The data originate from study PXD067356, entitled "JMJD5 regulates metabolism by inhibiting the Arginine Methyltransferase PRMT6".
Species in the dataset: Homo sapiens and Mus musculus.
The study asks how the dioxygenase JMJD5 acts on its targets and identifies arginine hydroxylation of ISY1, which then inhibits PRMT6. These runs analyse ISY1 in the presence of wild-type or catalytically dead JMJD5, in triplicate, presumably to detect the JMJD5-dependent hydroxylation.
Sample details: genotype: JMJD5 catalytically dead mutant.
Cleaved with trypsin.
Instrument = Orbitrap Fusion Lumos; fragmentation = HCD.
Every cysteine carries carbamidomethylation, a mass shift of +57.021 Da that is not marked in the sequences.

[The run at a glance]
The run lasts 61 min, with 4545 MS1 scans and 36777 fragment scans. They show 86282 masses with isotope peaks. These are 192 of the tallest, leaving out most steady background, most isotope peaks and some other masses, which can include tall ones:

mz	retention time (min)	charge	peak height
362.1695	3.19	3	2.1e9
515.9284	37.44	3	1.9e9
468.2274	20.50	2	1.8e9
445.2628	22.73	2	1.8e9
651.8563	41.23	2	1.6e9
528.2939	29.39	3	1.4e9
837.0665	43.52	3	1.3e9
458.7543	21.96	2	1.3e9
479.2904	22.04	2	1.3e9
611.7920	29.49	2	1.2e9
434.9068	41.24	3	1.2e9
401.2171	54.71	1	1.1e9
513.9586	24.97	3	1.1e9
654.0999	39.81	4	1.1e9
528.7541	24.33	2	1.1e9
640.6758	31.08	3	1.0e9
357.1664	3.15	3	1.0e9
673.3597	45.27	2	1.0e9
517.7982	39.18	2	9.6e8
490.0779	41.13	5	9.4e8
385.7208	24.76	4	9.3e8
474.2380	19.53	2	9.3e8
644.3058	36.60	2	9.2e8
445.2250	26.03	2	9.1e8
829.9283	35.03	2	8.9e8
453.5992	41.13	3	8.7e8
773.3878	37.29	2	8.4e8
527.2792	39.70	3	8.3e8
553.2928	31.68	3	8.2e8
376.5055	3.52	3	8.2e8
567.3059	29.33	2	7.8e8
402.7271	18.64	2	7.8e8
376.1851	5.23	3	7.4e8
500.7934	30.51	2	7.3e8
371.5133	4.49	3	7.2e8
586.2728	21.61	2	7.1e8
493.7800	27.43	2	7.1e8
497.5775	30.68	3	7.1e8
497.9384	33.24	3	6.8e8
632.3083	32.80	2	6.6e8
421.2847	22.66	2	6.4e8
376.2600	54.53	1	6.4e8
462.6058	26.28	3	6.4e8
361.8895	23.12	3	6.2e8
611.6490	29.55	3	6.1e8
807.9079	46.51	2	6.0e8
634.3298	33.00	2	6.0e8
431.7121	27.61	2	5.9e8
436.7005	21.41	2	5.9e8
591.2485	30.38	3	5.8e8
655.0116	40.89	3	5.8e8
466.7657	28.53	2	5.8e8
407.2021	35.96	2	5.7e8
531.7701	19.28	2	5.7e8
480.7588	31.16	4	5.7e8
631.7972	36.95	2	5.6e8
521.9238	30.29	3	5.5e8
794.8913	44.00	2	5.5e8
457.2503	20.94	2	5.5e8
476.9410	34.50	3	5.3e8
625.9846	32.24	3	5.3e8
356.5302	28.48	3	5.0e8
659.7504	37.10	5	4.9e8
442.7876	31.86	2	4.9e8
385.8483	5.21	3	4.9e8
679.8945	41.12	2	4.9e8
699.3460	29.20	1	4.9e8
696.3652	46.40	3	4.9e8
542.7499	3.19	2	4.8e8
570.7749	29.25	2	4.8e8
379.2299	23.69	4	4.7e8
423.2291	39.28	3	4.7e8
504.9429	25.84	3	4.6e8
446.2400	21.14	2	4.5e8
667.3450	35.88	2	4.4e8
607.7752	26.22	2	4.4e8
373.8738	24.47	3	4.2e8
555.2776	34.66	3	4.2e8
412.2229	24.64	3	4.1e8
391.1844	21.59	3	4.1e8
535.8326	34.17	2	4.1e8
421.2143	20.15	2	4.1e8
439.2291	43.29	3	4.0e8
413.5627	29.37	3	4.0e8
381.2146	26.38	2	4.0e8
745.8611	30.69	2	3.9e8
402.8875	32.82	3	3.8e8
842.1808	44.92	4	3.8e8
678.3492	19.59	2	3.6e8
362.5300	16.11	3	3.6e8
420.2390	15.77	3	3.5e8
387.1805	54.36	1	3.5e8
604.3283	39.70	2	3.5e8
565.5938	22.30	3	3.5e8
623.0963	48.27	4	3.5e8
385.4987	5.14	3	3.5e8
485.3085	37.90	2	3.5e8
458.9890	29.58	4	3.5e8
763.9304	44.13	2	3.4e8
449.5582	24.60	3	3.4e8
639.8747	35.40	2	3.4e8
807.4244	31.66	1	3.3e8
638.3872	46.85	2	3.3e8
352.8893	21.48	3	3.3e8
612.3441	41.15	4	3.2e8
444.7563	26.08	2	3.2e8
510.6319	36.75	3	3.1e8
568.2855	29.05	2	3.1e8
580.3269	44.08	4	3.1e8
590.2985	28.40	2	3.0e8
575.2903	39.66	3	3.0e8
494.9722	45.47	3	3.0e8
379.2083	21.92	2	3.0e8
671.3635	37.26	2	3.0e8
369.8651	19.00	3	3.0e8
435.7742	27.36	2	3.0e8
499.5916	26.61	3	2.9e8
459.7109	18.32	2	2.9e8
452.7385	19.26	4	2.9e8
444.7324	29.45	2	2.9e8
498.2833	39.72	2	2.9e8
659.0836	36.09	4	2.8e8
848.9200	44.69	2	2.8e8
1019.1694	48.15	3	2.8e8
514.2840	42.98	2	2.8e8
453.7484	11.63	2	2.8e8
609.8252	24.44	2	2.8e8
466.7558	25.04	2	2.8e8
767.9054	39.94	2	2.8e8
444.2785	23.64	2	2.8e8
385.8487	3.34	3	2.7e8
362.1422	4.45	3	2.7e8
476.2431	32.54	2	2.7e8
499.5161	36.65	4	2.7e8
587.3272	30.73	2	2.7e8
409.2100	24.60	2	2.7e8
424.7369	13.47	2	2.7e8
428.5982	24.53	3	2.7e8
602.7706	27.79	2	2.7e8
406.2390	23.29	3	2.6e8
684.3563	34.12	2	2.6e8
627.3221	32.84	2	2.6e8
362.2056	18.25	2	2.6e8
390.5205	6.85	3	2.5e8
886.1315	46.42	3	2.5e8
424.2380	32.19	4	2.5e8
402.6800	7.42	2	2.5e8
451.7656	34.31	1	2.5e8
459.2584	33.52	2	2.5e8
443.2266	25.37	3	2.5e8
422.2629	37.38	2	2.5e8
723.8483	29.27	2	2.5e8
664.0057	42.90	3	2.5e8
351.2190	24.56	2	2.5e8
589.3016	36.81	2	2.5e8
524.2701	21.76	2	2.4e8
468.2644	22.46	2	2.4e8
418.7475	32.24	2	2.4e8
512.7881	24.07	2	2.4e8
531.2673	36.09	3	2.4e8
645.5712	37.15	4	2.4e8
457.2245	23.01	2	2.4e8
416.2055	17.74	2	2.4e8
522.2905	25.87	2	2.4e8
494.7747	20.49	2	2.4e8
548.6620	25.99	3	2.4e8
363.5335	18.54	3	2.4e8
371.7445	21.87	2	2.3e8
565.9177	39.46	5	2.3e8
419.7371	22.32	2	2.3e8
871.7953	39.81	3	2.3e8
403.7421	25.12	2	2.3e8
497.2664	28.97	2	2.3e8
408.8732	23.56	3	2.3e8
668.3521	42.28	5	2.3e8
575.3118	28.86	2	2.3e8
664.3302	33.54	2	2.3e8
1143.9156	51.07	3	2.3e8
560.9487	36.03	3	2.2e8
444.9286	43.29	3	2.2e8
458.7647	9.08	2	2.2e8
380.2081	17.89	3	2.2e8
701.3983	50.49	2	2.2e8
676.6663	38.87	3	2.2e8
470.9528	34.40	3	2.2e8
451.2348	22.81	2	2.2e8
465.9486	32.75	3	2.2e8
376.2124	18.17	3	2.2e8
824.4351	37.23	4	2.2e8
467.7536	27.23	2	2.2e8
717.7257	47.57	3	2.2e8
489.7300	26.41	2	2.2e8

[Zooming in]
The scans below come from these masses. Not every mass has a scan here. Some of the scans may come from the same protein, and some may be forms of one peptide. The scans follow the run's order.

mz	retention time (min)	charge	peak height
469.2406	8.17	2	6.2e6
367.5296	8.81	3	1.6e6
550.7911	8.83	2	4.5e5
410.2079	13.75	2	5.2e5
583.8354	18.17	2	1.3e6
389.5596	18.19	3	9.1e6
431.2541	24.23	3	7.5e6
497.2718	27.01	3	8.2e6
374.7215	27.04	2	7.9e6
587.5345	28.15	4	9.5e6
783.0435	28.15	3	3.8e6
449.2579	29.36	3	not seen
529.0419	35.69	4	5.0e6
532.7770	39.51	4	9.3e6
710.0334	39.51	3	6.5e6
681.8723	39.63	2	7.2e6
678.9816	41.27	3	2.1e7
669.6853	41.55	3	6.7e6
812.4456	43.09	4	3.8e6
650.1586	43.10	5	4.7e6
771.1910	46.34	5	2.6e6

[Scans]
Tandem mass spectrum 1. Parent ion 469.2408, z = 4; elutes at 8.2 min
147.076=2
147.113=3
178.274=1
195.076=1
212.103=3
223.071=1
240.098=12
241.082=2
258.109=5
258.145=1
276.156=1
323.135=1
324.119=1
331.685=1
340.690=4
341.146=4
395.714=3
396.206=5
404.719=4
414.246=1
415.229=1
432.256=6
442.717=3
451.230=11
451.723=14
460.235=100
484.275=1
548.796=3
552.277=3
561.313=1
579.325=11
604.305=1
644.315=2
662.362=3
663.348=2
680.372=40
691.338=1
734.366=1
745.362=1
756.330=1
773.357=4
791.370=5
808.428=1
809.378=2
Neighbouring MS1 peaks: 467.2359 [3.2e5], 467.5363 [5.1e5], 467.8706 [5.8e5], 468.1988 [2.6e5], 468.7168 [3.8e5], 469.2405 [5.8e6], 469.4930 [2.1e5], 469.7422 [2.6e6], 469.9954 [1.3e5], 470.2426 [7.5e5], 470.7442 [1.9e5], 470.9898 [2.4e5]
Hits:
1. KTPDINSLWQSGDVWK - 90%
Fragment annotation:
- y1, 147.11
- y3-NH3, 415.23
- y3, 432.26
- y5, 604.31
- y6, 691.34
Probable co-eluting peptide: EQTFREK/2 at m/z 469.24, with b2 258.11, y2 276.16, y4 579.33, y5 680.37, b6 791.37, y6 808.43

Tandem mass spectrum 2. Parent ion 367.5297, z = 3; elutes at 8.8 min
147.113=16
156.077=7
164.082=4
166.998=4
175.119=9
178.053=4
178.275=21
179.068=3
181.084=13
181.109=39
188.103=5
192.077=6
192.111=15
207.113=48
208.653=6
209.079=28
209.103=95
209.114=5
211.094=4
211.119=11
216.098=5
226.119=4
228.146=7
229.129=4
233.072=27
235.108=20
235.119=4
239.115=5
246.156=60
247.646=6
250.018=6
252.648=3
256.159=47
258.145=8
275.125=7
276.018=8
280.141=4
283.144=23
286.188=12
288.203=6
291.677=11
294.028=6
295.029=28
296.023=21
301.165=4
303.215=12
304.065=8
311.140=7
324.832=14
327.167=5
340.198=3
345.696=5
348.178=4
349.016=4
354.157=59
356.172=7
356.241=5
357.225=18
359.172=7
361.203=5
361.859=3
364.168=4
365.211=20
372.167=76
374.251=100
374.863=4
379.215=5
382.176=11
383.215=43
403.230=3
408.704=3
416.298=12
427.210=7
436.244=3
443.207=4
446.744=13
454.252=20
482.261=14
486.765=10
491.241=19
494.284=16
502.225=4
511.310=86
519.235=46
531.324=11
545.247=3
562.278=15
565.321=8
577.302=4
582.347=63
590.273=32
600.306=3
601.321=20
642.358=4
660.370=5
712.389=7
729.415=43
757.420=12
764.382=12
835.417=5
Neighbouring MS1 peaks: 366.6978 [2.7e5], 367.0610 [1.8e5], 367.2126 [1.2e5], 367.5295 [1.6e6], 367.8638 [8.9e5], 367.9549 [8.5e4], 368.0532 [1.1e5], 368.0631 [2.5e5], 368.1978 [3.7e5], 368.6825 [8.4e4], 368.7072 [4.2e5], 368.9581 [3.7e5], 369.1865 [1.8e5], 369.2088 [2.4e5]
Hits:
1. HAYFAHARK - 99%
Fragment annotation:
- y1, 147.11
- a2, 181.11
- internal-AY-CO, 207.11
- b2, 209.10
- internal-AR, 228.15
- internal-AY, 235.11
- y4-NH3++, 247.65
- y4++, 256.16
- internal-AHA, 280.14
- internal-YF-CO, 283.14
- y2-NH3, 286.19
- y5++, 291.68
- y2, 303.22
- internal-YF, 311.14
- b3-H2O, 354.16
- internal-FAH, 356.17
- y3-H2O, 356.24
- y3-NH3, 357.23
- prec-NH3+++, 361.86
- b6++, 364.17
- y6++, 365.21
- b3, 372.17
- y3, 374.25
- internal-AYF, 382.18
- internal-FAHA, 427.21
- internal-AHAR, 436.24
- y7++, 446.74
- y8++, 482.26
- a4, 491.24
- y4-NH3, 494.28
- y4, 511.31
- b4, 519.24
- a5, 562.28
- y5-NH3, 565.32
- y5, 582.35
- b5, 590.27
- y6-NH3, 712.39
- y6, 729.42

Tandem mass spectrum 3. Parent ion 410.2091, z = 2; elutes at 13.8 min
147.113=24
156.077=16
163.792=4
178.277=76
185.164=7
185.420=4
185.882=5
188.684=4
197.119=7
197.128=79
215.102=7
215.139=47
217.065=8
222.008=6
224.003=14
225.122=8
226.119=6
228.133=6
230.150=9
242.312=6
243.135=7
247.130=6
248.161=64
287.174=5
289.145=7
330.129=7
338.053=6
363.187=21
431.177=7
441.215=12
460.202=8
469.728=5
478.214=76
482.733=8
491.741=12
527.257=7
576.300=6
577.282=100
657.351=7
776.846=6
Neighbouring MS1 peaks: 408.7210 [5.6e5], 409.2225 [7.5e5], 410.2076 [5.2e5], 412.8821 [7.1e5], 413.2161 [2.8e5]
Hits:
1. EIVDDTK - 98%
Fragment annotation:
- y1, 147.11
- internal-VD, 215.10
- a2, 215.14
- b2-H2O, 225.12
- y2-H2O, 230.15
- b2, 243.14
- y2, 248.16
- y5++, 289.15
- internal-VDD, 330.13
- y3, 363.19
- internal-VDDT, 431.18
- y4-H2O, 460.20
- y4, 478.21
- y5, 577.28

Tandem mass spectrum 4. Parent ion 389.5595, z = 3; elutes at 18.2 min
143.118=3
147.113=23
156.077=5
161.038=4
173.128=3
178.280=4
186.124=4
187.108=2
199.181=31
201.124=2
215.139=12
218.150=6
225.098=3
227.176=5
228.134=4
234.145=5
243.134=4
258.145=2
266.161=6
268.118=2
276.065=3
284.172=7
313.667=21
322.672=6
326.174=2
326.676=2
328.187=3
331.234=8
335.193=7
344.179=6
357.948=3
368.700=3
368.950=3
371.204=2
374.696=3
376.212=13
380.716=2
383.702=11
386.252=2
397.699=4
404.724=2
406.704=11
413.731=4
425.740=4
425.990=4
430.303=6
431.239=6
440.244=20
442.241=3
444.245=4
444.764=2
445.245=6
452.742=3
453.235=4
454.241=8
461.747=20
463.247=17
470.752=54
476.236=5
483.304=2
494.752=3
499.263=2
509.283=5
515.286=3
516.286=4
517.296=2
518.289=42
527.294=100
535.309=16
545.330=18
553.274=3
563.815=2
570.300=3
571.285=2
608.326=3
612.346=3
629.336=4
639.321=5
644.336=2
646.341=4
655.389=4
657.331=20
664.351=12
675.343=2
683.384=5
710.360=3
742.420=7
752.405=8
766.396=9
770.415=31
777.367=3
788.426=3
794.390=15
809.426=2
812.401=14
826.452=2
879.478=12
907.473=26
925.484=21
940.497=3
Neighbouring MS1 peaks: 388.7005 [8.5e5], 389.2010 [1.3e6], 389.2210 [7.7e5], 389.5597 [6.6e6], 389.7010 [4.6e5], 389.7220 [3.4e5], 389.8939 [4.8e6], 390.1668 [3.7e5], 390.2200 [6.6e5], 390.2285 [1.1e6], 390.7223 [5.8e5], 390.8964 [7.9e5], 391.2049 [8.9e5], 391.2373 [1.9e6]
Hits:
1. ILNVREASHK - 99%
Fragment annotation:
- y1, 147.11
- a2, 199.18
- b2, 227.18
- y2-H2O, 266.16
- y2, 284.17
- y3, 371.20
- y7-H2O++, 404.72
- y7++, 413.73
- y4, 442.24
- y8-H2O++, 461.75
- y8++, 470.75
- internal-LNVR, 483.30
- internal-NVRE, 499.26
- y9-H2O++, 518.29
- y9++, 527.29
- y5-H2O, 553.27
- y5, 571.29
- y6-NH3, 710.36
- y7-NH3, 809.43
- y7, 826.45
- y8, 940.50

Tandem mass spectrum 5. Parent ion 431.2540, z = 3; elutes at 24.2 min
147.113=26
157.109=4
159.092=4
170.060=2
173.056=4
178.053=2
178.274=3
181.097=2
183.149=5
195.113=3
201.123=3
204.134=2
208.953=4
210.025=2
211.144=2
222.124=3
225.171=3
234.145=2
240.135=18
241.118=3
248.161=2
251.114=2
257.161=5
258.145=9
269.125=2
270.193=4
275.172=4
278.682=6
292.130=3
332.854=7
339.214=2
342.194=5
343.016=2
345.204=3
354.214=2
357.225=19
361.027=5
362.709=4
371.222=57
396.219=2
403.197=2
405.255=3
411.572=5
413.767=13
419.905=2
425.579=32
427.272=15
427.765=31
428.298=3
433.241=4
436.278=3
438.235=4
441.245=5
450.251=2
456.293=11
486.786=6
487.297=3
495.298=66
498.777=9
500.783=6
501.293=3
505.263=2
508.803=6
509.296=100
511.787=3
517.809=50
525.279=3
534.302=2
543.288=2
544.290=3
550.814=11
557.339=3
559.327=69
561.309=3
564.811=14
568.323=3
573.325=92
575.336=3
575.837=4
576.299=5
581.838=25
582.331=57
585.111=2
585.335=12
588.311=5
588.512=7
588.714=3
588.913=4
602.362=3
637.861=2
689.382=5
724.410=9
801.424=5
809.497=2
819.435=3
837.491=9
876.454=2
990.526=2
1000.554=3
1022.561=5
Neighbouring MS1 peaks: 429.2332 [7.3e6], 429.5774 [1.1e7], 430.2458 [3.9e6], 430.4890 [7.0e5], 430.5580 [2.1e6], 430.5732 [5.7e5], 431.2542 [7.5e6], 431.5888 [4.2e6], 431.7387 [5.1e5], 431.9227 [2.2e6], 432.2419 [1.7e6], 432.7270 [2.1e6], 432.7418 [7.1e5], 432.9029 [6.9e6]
Hits:
1. RLSVERIYQK - 99%
Fragment annotation:
- y1, 147.11
- internal-LS, 201.12
- y2-H2O, 257.16
- y2-NH3, 258.15
- b2, 270.19
- y2, 275.17
- internal-YQ, 292.13
- b3-H2O, 339.21
- y5++, 354.21
- b3, 357.23
- b6-NH3++, 362.71
- b6++, 371.22
- prec-NH3+++, 425.58
- b7++, 427.77
- a4, 428.30
- y3, 438.24
- b4, 456.29
- b8-NH3++, 500.78
- b8++, 509.30
- y8++, 511.79
- a5, 557.34
- y9-H2O++, 559.33
- b9-NH3++, 564.81
- y9++, 568.32
- b9++, 573.33
- b5, 585.34
- b6-NH3, 724.41
- y6-NH3, 819.44
- b7-NH3, 837.49
- b8-NH3, 1000.55
- y8, 1022.56

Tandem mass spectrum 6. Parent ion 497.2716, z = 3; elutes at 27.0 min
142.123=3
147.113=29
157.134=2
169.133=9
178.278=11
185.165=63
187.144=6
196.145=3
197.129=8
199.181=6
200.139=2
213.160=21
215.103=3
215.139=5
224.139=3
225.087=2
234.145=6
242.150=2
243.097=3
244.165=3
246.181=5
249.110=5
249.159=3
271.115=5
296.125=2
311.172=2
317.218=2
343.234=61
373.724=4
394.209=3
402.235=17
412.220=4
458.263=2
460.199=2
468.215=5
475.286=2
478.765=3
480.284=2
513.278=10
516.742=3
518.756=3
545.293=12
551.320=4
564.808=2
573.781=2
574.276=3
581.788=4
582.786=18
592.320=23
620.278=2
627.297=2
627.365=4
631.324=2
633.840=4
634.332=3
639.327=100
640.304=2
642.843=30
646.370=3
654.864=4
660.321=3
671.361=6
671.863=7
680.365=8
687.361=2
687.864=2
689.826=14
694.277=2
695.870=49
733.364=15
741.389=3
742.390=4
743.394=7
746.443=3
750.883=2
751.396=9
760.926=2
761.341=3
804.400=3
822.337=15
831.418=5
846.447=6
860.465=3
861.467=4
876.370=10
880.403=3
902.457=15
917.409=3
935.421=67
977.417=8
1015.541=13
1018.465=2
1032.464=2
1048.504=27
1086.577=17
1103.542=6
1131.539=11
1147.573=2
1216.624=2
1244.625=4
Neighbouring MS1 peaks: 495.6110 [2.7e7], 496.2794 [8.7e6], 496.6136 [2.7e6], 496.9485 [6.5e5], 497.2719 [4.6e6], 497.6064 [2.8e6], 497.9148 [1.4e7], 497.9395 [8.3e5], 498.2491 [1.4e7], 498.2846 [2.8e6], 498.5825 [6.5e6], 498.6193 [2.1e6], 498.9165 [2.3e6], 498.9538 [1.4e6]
Hits:
1. VLIQRGYDSDPVK - 99%
Fragment annotation:
- y1, 147.11
- internal-PV-CO, 169.13
- a2, 185.17
- internal-PV, 197.13
- b2, 213.16
- internal-IQ, 242.15
- y2, 246.18
- y3, 343.23
- y4, 458.26
- y9++, 518.76
- y5, 545.29
- y10-H2O++, 573.78
- y10-NH3++, 574.28
- y10++, 582.79
- y11++, 639.33
- y6, 660.32
- y12-NH3++, 687.36
- y12-NH3++ isotope, 687.86
- y12++, 695.87
- y8, 880.40
- b10, 1147.57
- a11, 1216.62
- b11, 1244.63

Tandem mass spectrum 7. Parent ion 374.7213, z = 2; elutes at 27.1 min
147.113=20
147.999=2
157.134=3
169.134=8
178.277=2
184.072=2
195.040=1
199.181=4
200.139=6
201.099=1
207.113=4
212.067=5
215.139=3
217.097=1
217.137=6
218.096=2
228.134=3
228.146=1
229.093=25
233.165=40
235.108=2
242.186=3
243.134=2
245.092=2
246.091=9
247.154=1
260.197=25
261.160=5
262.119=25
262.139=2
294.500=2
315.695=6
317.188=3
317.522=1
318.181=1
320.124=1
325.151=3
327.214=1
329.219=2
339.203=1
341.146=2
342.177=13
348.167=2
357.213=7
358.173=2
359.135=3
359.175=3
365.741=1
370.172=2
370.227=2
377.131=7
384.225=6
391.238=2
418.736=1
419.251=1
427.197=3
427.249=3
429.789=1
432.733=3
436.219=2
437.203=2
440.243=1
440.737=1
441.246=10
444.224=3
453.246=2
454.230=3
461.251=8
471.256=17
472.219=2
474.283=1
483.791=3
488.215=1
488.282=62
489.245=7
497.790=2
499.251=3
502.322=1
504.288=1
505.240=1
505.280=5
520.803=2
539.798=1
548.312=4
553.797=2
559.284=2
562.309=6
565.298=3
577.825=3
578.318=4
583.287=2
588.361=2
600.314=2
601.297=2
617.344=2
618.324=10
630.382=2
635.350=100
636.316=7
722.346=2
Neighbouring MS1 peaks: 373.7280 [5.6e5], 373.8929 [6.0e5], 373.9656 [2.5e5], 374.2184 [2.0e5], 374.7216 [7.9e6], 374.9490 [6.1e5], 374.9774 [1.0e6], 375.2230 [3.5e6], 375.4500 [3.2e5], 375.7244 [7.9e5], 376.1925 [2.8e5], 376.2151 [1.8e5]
Hits:
1. FLGIGNK - 30%
2. LFGIGNK - 20%
The peaks leave doubt about the order of one residue pair.
Fragment annotation for the leading candidate:
- y1, 147.11
- internal-GIG, 228.13
- a2, 233.17
- b2, 261.16
- b3, 318.18
- internal-GIGN, 342.18
- y5-NH3, 471.26
- b5, 488.28

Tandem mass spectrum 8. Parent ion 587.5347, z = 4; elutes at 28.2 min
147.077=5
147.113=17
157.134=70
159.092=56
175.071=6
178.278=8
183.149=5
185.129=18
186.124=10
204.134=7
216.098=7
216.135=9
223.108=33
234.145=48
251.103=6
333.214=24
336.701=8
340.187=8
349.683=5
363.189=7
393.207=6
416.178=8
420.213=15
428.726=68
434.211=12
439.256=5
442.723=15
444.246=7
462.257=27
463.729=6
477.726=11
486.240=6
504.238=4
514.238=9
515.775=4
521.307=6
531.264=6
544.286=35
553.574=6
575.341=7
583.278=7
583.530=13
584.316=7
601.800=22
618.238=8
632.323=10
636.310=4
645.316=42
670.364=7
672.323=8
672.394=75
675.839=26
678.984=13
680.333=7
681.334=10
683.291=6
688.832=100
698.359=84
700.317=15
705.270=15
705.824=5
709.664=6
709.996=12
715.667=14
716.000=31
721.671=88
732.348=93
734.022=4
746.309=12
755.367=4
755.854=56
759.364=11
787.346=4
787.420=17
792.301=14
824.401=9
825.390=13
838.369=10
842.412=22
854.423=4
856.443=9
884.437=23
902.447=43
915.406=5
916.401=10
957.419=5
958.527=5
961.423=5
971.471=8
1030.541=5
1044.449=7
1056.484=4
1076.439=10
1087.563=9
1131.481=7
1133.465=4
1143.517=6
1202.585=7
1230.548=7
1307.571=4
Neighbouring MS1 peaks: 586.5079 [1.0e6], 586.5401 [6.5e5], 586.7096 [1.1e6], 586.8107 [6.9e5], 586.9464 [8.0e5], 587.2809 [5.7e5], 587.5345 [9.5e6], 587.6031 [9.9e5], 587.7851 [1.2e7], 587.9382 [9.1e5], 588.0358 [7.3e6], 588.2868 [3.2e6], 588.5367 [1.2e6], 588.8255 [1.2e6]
Hits:
1. ALQRDNWSSSDGKDDPIEVSK - 99%
Fragment annotation:
- internal-SS-CO, 147.08
- y1, 147.11
- a2, 157.13
- Imm-W, 159.09
- internal-SS, 175.07
- b2, 185.13
- internal-GK, 186.12
- y2-H2O, 216.14
- y2, 234.15
- y3, 333.21
- y6++, 336.70
- internal-PIE, 340.19
- b6++, 349.68
- y10+++, 363.19
- internal-DGKD, 416.18
- b7-NH3++, 434.21
- internal-PIEV, 439.26
- b7++, 442.72
- y4-H2O, 444.25
- y4, 462.26
- b8-NH3++, 477.73
- b8++, 486.24
- internal-QRDN, 514.24
- y9++, 515.78
- y10++, 544.29
- y5, 575.34
- prec-NH3++++, 583.28
- prec-NH3++++ isotope, 583.53
- b5, 584.32
- y11++, 601.80
- y12-H2O++, 636.31
- y12++, 645.32
- a6, 670.36
- y6, 672.39
- y18+++, 678.98
- b6-NH3, 681.33
- y13++, 688.83
- b6, 698.36
- y19+++, 721.67
- y14++, 732.35
- y20+++, 759.36
- y7, 787.42
- y15++, 825.39
- b15++, 838.37
- a7, 856.44
- b7, 884.44
- y8, 902.45
- b8, 971.47
- y9, 1030.54
- y10, 1087.56
- y11, 1202.59

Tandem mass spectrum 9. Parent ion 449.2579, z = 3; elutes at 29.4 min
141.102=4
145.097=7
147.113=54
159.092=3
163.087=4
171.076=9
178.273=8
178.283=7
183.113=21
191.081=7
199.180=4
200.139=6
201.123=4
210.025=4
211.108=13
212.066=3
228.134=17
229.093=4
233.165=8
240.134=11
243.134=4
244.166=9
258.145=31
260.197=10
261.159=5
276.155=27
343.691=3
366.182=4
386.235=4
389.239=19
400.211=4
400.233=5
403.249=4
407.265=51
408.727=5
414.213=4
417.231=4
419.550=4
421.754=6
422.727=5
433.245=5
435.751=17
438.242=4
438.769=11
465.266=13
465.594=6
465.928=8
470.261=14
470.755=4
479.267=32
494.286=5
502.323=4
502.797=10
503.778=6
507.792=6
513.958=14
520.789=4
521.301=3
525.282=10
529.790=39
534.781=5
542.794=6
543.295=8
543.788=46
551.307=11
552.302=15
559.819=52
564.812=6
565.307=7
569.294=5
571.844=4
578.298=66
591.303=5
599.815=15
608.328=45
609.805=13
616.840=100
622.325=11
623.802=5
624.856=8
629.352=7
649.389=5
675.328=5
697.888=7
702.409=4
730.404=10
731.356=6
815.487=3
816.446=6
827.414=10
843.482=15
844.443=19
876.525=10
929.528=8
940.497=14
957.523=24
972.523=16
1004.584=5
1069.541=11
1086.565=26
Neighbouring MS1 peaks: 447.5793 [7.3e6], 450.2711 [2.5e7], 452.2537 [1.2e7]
Hits:
1. LNNQARFILEK - 99%
Fragment annotation:
- y1, 147.11
- a2, 200.14
- b2-NH3, 211.11
- b2, 228.13
- internal-NN, 229.09
- internal-FI-CO, 233.17
- internal-LE, 243.13
- y2-H2O, 258.15
- internal-FI, 261.16
- y2, 276.16
- y3, 389.24
- y6++, 403.25
- b7-NH3++, 414.21
- b7++, 422.73
- y7++, 438.77
- b8-H2O++, 470.26
- b8-NH3++, 470.76
- b8++, 479.27
- y8-NH3++, 494.29
- y4, 502.32
- y8++, 502.80
- y9-NH3++, 551.31
- y9++, 559.82
- y10-NH3++, 608.33
- y10++, 616.84
- y5, 649.39
- a7, 816.45
- b7-NH3, 827.41
- b7, 844.44
- y7, 876.53
- a8, 929.53
- b8-NH3, 940.50
- b8, 957.52
- y8, 1004.58

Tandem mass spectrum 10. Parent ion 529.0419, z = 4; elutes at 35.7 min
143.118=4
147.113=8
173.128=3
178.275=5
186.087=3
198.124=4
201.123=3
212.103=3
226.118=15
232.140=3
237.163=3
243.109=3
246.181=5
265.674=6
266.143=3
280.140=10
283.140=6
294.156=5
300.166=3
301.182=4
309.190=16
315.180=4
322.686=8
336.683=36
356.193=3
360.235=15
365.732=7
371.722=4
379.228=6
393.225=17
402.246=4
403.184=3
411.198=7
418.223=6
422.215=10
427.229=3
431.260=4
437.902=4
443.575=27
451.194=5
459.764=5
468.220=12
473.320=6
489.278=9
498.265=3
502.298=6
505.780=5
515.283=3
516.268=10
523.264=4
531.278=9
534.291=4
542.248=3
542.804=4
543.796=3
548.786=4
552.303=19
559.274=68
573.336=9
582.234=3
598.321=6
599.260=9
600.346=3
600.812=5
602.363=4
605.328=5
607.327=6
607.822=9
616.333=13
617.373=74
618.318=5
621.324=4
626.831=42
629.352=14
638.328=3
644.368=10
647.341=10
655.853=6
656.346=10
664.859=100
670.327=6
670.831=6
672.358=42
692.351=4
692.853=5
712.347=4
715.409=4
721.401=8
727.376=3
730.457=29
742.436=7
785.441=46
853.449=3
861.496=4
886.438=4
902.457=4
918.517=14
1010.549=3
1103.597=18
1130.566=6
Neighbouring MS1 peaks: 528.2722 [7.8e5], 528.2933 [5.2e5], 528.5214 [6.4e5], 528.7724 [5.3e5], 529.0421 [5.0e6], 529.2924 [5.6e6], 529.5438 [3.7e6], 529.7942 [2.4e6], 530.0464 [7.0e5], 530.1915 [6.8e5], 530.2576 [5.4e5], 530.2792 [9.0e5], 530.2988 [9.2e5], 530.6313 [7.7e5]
Hits:
1. [Carbamyl]-IHQHILPQGQGMLSGIGRK - 90%
Fragment annotation:
- y1, 147.11
- internal-LS-CO, 173.13
- internal-QG, 186.09
- internal-PQ-CO, 198.12
- internal-LS, 201.12
- internal-PQ, 226.12
- y4++, 237.16
- internal-GQG, 243.11
- y5++, 265.67
- b4++, 280.14
- internal-PQG, 283.14
- b2, 294.16
- y6++, 309.19
- b5++, 336.68
- y3, 360.24
- y7++, 365.73
- b6++, 393.23
- internal-HQH, 403.18
- internal-PQGQ, 411.20
- b11+++, 418.22
- b3, 422.22
- y13+++, 443.58
- y9++, 459.76
- internal-PQGQG, 468.22
- y4, 473.32
- b8++, 505.78
- y10-NH3++, 515.28
- internal-HQHI, 516.27
- a4, 531.28
- b9++, 534.29
- b4-NH3, 542.25
- y11++, 552.30
- b4, 559.27
- b10++, 598.32
- internal-PQGQGM, 599.26
- y6-NH3, 600.35
- y12-NH3++, 607.82
- y12++, 616.33
- y6, 617.37
- b11-NH3++, 618.32
- b11++, 626.83
- y13-H2O++, 655.85
- b18+++, 656.35
- y13++, 664.86
- b5, 672.36
- b12++, 692.35
- b12++ isotope, 692.85
- y14++, 721.40
- y7, 730.46
- b6, 785.44
- y8, 861.50
- y9, 918.52
- b8, 1010.55
- y11, 1103.60

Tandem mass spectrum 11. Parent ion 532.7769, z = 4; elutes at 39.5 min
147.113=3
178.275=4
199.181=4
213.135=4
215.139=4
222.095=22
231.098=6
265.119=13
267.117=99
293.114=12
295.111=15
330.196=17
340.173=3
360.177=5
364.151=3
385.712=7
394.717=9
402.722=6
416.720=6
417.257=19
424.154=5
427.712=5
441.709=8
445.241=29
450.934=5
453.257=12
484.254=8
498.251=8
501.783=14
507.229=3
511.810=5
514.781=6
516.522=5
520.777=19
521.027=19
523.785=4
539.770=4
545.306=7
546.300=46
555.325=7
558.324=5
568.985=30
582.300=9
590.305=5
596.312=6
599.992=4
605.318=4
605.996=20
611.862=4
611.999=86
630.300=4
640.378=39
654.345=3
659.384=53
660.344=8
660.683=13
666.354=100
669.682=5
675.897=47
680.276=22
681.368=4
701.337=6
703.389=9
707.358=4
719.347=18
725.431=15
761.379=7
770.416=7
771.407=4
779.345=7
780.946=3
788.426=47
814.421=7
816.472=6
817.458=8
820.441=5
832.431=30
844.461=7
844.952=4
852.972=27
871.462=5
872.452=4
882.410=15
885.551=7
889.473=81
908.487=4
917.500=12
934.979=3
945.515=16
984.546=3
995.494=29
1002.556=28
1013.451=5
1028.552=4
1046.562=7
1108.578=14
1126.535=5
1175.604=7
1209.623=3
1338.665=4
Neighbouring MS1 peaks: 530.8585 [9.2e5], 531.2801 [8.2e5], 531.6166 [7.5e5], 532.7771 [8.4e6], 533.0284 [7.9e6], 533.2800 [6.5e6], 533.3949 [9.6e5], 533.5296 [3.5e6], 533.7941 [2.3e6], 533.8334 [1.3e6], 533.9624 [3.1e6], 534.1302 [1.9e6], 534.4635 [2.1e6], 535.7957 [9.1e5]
Hits:
1. MYEAYRQALLTELENRK - 99%
Fragment annotation:
- y1, 147.11
- internal-LT, 215.14
- internal-TE, 231.10
- internal-YE-CO, 265.12
- a2, 267.12
- internal-YE, 293.11
- b2, 295.11
- y5++, 330.20
- internal-YEA, 364.15
- y6-H2O++, 385.71
- y6++, 394.72
- y3, 417.26
- b3, 424.15
- y7++, 445.24
- y8++, 501.78
- b8++, 507.23
- y13+++, 545.31
- y4, 546.30
- y9++, 558.32
- y14+++, 568.99
- y15+++, 612.00
- y5, 659.38
- y16+++, 666.35
- y6-H2O, 770.42
- y6-NH3, 771.41
- y6, 788.43
- y13++, 817.46
- y14-NH3++, 844.46
- y14++, 852.97
- y7-H2O, 871.46
- y7-NH3, 872.45
- y7, 889.47
- y15-H2O++, 908.49
- y15++, 917.50
- y8-H2O, 984.55
- y8, 1002.56
- b8, 1013.45
- b9, 1126.54

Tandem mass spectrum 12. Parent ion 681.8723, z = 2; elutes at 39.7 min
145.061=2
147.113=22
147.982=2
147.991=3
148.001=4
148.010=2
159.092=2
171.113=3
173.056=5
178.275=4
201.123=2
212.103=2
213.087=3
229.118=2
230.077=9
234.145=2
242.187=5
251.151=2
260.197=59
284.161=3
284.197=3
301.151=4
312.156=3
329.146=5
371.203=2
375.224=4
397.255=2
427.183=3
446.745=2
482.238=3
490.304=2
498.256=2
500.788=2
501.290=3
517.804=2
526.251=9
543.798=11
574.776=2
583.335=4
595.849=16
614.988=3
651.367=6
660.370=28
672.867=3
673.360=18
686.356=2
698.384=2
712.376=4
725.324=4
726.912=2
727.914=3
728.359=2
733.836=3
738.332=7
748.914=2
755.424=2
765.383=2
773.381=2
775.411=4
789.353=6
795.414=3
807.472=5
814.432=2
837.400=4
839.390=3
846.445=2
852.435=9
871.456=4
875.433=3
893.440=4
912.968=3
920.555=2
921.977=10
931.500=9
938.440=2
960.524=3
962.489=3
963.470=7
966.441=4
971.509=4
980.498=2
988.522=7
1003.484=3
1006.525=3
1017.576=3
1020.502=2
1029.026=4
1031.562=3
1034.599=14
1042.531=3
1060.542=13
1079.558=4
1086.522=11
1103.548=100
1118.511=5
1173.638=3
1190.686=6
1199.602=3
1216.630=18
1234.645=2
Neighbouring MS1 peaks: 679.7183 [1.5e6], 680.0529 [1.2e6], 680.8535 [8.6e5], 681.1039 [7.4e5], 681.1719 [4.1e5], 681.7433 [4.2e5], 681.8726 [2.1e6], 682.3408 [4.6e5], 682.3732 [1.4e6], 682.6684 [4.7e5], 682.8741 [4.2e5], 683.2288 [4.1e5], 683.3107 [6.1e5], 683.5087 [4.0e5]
Hits:
1. [Carbamyl]-EGVNIRYLDLK - 90%
Fragment annotation:
- a1, 145.06
- y1, 147.11
- b1, 173.06
- internal-LD-CO, 201.12
- internal-LD, 229.12
- b2, 230.08
- y2-H2O, 242.19
- y2, 260.20
- a3, 301.15
- b3, 329.15
- y3, 375.22
- y8++, 517.80
- y10++, 595.85
- y5, 651.37
- prec-H2O++, 672.87
- prec-NH3++, 673.36
- b6, 712.38
- y6, 807.47
- b7, 875.43
- y7, 920.56
- a8, 960.52
- b8, 988.52
- y8-NH3, 1017.58
- y8, 1034.60
- b9-NH3, 1086.52
- b9, 1103.55
- y10, 1190.69
- b10-NH3, 1199.60
- b10, 1216.63

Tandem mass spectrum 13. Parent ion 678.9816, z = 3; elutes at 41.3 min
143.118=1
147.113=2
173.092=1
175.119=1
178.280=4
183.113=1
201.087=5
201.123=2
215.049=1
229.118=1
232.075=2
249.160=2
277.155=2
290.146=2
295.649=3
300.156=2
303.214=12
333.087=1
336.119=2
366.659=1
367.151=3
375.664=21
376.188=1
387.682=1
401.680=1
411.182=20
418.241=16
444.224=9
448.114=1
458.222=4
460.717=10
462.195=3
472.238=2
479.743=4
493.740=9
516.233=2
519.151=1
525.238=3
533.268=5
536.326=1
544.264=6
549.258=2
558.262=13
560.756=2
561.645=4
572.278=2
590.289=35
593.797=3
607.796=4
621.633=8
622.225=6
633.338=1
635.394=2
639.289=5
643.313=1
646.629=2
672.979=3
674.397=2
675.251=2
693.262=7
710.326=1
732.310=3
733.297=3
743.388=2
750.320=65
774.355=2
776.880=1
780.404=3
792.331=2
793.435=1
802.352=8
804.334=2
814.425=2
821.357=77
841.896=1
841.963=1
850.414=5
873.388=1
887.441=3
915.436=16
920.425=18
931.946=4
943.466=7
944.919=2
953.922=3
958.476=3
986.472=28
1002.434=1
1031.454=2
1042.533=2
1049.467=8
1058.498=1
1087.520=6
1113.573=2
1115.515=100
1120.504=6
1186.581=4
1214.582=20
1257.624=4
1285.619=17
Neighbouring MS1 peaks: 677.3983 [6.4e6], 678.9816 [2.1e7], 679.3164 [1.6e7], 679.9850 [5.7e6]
Hits:
1. GDYFRYLAEVACGDDRK - 99%
Fragment annotation:
- y1, 147.11
- internal-AE-CO, 173.09
- internal-AE, 201.09
- internal-EV-CO, 201.12
- internal-EV, 229.12
- internal-AC, 232.08
- internal-YL-CO, 249.16
- internal-YL, 277.16
- y5++, 295.65
- internal-AEV, 300.16
- y2, 303.21
- internal-CGD, 333.09
- b3, 336.12
- y6-H2O++, 366.66
- y6-NH3++, 367.15
- y6++, 375.66
- b6++, 401.68
- y7++, 411.18
- y3, 418.24
- internal-CGDD, 448.11
- b7++, 458.22
- y8++, 460.72
- b8++, 493.74
- y9++, 525.24
- y4, 533.27
- b9-H2O++, 549.26
- b9++, 558.26
- y10++, 560.76
- y5-H2O, 572.28
- y5, 590.29
- b10++, 607.80
- y15+++, 621.63
- b5, 639.29
- b11++, 643.31
- prec-H2O+++, 672.98
- y6-H2O, 732.31
- y6-NH3, 733.30
- y6, 750.32
- a6, 774.36
- y13++, 776.88
- b6, 802.35
- y7-NH3, 804.33
- y7, 821.36
- y14-NH3++, 841.90
- y14++, 850.41
- a7, 887.44
- b7, 915.44
- y8, 920.43
- y15++, 931.95
- b16++, 944.92
- a8, 958.48
- b8, 986.47
- y9-H2O, 1031.45
- y9, 1049.47
- a9, 1087.52
- b9, 1115.52
- y10, 1120.50
- b10, 1214.58
- a11, 1257.62
- b11, 1285.62

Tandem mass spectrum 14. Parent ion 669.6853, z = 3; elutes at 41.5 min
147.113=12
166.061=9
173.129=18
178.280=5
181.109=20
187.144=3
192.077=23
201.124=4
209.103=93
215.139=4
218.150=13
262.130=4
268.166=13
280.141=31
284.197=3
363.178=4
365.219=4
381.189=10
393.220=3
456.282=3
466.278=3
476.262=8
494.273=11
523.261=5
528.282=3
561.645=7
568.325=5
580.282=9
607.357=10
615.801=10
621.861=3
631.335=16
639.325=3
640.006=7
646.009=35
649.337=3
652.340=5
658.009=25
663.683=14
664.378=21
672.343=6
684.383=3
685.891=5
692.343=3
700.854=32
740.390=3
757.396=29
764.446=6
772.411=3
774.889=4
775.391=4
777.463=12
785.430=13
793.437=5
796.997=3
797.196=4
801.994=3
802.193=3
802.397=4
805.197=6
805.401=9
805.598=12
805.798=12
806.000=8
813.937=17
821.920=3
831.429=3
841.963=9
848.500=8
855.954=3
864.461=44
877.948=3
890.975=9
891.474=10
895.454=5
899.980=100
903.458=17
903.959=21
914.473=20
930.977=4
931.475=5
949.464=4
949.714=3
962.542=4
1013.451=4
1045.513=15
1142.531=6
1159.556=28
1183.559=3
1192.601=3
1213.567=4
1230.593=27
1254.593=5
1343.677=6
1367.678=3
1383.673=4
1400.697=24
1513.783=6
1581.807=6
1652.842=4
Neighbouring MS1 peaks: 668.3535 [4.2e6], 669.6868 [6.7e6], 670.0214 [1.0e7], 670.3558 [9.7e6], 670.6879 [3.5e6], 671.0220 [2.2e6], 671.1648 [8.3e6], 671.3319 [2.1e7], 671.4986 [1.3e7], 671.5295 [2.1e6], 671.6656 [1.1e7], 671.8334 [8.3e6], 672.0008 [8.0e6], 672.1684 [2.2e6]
Hits:
1. AHATLLGLANMETRYFAK - 99%
Fragment annotation:
- y1, 147.11
- a2, 181.11
- internal-TL-CO, 187.14
- y2-NH3, 201.12
- b2, 209.10
- internal-TL, 215.14
- y2, 218.15
- b3-H2O, 262.13
- b3, 280.14
- internal-LLG, 284.20
- b4-H2O, 363.18
- y3, 365.22
- b4, 381.19
- y6++, 393.22
- a5, 466.28
- b5-H2O, 476.26
- b5, 494.27
- y8++, 523.26
- y4, 528.28
- y9++, 580.28
- b6, 607.36
- y10++, 615.80
- y17+++, 646.01
- prec-H2O+++, 663.68
- b7, 664.38
- y11++, 672.34
- y5, 684.38
- y12-NH3++, 692.34
- y12++, 700.85
- b14++, 740.39
- y13++, 757.40
- b8, 777.46
- y6, 785.43
- y14++, 813.94
- b15++, 821.92
- b9, 848.50
- y15-NH3++, 855.95
- y15++, 864.46
- y16-H2O++, 890.98
- y16-NH3++, 891.47
- b16++, 895.45
- y16++, 899.98
- y7, 914.47
- b17++, 930.98
- b17++ isotope, 931.48
- b10, 962.54
- y8, 1045.51
- y9-NH3, 1142.53
- y9, 1159.56
- y10-NH3, 1213.57
- y10, 1230.59
- y11, 1343.68
- y12-NH3, 1383.67
- y12, 1400.70
- y13, 1513.78

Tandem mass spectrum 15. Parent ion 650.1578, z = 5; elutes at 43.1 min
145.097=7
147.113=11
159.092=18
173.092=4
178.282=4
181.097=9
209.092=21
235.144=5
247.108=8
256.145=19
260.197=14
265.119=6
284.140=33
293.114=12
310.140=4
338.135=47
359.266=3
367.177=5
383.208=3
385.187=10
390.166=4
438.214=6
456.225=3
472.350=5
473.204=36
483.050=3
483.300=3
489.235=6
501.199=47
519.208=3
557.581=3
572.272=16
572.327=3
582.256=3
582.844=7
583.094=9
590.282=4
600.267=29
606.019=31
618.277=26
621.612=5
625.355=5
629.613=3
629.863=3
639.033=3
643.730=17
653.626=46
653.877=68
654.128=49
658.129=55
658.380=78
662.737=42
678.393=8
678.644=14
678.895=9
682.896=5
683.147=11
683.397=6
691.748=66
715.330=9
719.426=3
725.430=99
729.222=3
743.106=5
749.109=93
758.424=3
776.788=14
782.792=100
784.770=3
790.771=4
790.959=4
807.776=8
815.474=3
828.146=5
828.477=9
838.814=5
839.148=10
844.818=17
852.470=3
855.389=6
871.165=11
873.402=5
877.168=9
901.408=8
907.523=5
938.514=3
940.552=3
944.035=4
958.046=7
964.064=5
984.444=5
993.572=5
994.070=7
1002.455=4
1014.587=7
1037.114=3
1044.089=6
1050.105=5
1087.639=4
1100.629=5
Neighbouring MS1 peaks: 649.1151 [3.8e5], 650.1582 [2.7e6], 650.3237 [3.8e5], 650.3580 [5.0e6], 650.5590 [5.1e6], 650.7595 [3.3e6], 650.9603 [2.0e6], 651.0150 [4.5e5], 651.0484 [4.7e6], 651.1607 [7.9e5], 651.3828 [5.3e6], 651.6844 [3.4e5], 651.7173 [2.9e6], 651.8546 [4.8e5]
Hits:
1. EPEYVPWTATSGPGGIRTVIIRQHEIVLK - 90%
Fragment annotation:
- internal-TA-CO, 145.10
- y1, 147.11
- Imm-W, 159.09
- internal-TA, 173.09
- b2-H2O, 209.09
- internal-PW-CO, 256.15
- y2, 260.20
- internal-EY-CO, 265.12
- internal-PW, 284.14
- internal-EY, 293.11
- b3-H2O, 338.14
- y3, 359.27
- internal-PWT-H2O, 367.18
- internal-VPW, 383.21
- internal-PWT, 385.19
- internal-PEY, 390.17
- internal-PWTA, 456.23
- y4, 472.35
- internal-PEYV, 489.24
- b4-H2O, 501.20
- b4, 519.21
- a5, 590.28
- b5-H2O, 600.27
- b5, 618.28
- y17+++, 643.73
- y18+++, 662.74
- y19+++, 691.75
- b6, 715.33
- y20+++, 725.43
- y21+++, 749.11
- y22+++, 782.79
- y23+++, 844.82
- y24+++, 877.17
- b7, 901.41
- b8-H2O, 984.44
- b8, 1002.46
- y19++, 1037.11
- y20++, 1087.64

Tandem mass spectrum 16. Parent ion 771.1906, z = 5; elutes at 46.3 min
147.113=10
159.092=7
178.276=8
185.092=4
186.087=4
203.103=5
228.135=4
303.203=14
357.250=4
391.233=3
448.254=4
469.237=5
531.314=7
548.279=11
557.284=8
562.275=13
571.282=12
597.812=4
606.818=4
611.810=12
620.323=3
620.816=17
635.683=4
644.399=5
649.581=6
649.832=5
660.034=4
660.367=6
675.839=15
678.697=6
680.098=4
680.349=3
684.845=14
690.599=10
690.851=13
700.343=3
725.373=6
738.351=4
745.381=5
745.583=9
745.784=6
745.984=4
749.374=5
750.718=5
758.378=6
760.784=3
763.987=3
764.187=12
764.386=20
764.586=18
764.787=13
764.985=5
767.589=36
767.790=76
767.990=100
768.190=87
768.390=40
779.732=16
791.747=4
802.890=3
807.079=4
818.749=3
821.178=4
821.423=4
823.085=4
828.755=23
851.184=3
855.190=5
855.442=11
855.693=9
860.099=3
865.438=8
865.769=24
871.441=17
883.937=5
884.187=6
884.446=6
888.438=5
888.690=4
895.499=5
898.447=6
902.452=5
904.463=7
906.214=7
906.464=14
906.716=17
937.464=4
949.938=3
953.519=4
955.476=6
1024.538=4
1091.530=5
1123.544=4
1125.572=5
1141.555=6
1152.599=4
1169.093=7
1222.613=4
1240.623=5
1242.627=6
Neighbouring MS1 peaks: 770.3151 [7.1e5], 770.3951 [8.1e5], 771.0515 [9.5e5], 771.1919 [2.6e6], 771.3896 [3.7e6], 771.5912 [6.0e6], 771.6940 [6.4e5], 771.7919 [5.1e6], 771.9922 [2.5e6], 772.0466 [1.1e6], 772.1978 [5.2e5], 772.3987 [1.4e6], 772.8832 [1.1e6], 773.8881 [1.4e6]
Hits:
1. ETGFHRGLGWVQFSSEEGLRNALQQENHIIDGVK - 99%
Fragment annotation:
- y1, 147.11
- Imm-W, 159.09
- internal-NA, 186.09
- a2, 203.10
- internal-VQ, 228.14
- y3, 303.20
- y7++, 391.23
- y8++, 448.25
- b9-H2O++, 469.24
- y5, 531.31
- b10-H2O++, 562.28
- b10++, 571.28
- b11-H2O++, 611.81
- b11++, 620.82
- y17+++, 635.68
- y6, 644.40
- b12-H2O++, 675.84
- y18+++, 678.70
- b12++, 684.85
- y33^5, 745.38
- y33^5 isotope, 745.58
- y33^5 2nd isotope, 745.78
- y33^5 3rd isotope, 745.98
- b13-H2O++, 749.37
- y20+++, 750.72
- b13++, 758.38
- prec-H2O^5, 767.59
- prec-NH3^5, 767.79
- prec-NH3^5 isotope, 767.99
- prec-NH3^5 2nd isotope, 768.19
- prec-NH3^5 3rd isotope, 768.39
- y21+++, 779.73
- y22+++, 828.76
- y23+++, 871.44
- y8, 895.50
- b8, 898.45
- y24+++, 904.46
- b9-H2O, 937.46
- b9, 955.48
- y9, 1024.54
- b10-H2O, 1123.54
- y20++, 1125.57
- b10, 1141.56
- y10, 1152.60
- y21++, 1169.09
- b11-H2O, 1222.61
- b11, 1240.62
- y22++, 1242.63

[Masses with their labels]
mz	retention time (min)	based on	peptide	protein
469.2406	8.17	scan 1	KTPDINSLWQSGDVWK	SAMD9
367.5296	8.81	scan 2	HAYFAHARK	CRNKL1
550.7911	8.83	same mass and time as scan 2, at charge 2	HAYFAHARK	CRNKL1
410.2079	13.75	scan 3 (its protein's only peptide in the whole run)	EIVDDTK	ZNHIT6 (rests on one peptide)
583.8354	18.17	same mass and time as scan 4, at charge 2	ILNVREASHK	TOP2A (or a close relative)
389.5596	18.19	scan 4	ILNVREASHK	TOP2A (or a close relative)
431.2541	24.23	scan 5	RLSVERIYQK	TOP2A
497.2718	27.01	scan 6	VLIQRGYDSDPVK	TOP2A
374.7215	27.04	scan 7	FLGIGNK (only a guess)	SAMD9, if the peptide is right
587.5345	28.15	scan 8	ALQRDNWSSSDGKDDPIEVSK	NUP133
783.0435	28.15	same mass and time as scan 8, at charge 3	ALQRDNWSSSDGKDDPIEVSK	NUP133
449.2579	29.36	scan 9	LNNQARFILEK	TOP2A (or a close relative)
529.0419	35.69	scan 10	[Carbamyl]-IHQHILPQGQGMLSGIGRK	NUP133
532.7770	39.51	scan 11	MYEAYRQALLTELENRK	SAV1
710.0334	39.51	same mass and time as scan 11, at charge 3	MYEAYRQALLTELENRK	SAV1
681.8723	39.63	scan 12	[Carbamyl]-EGVNIRYLDLK	NUP133
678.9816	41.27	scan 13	GDYFRYLAEVACGDDRK	YWHAQ
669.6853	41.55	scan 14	AHATLLGLANMETRYFAK	NUP133
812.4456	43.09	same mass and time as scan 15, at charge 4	EPEYVPWTATSGPGGIRTVIIRQHEIVLK	NUP133
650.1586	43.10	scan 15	EPEYVPWTATSGPGGIRTVIIRQHEIVLK	NUP133
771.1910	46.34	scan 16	ETGFHRGLGWVQFSSEEGLRNALQQENHIIDGVK	SLIRP

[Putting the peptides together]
- Scans 4, 5, 6 and 9: 4 peptides of DNA topoisomerase 2-alpha (TOP2A, P11388). These scans cover residues 27-36, 490-499, 1048-1058 and 1076-1088 of its 1531 residues. 2 of the peptides could also come from a close relative.
- Scans 8, 10, 12, 14 and 15: 5 peptides of Nuclear pore complex protein Nup133 (NUP133, Q8WUM0). These scans cover residues 240-258, 336-346, 759-787, 949-966 and 1077-1097 of its 1156 residues.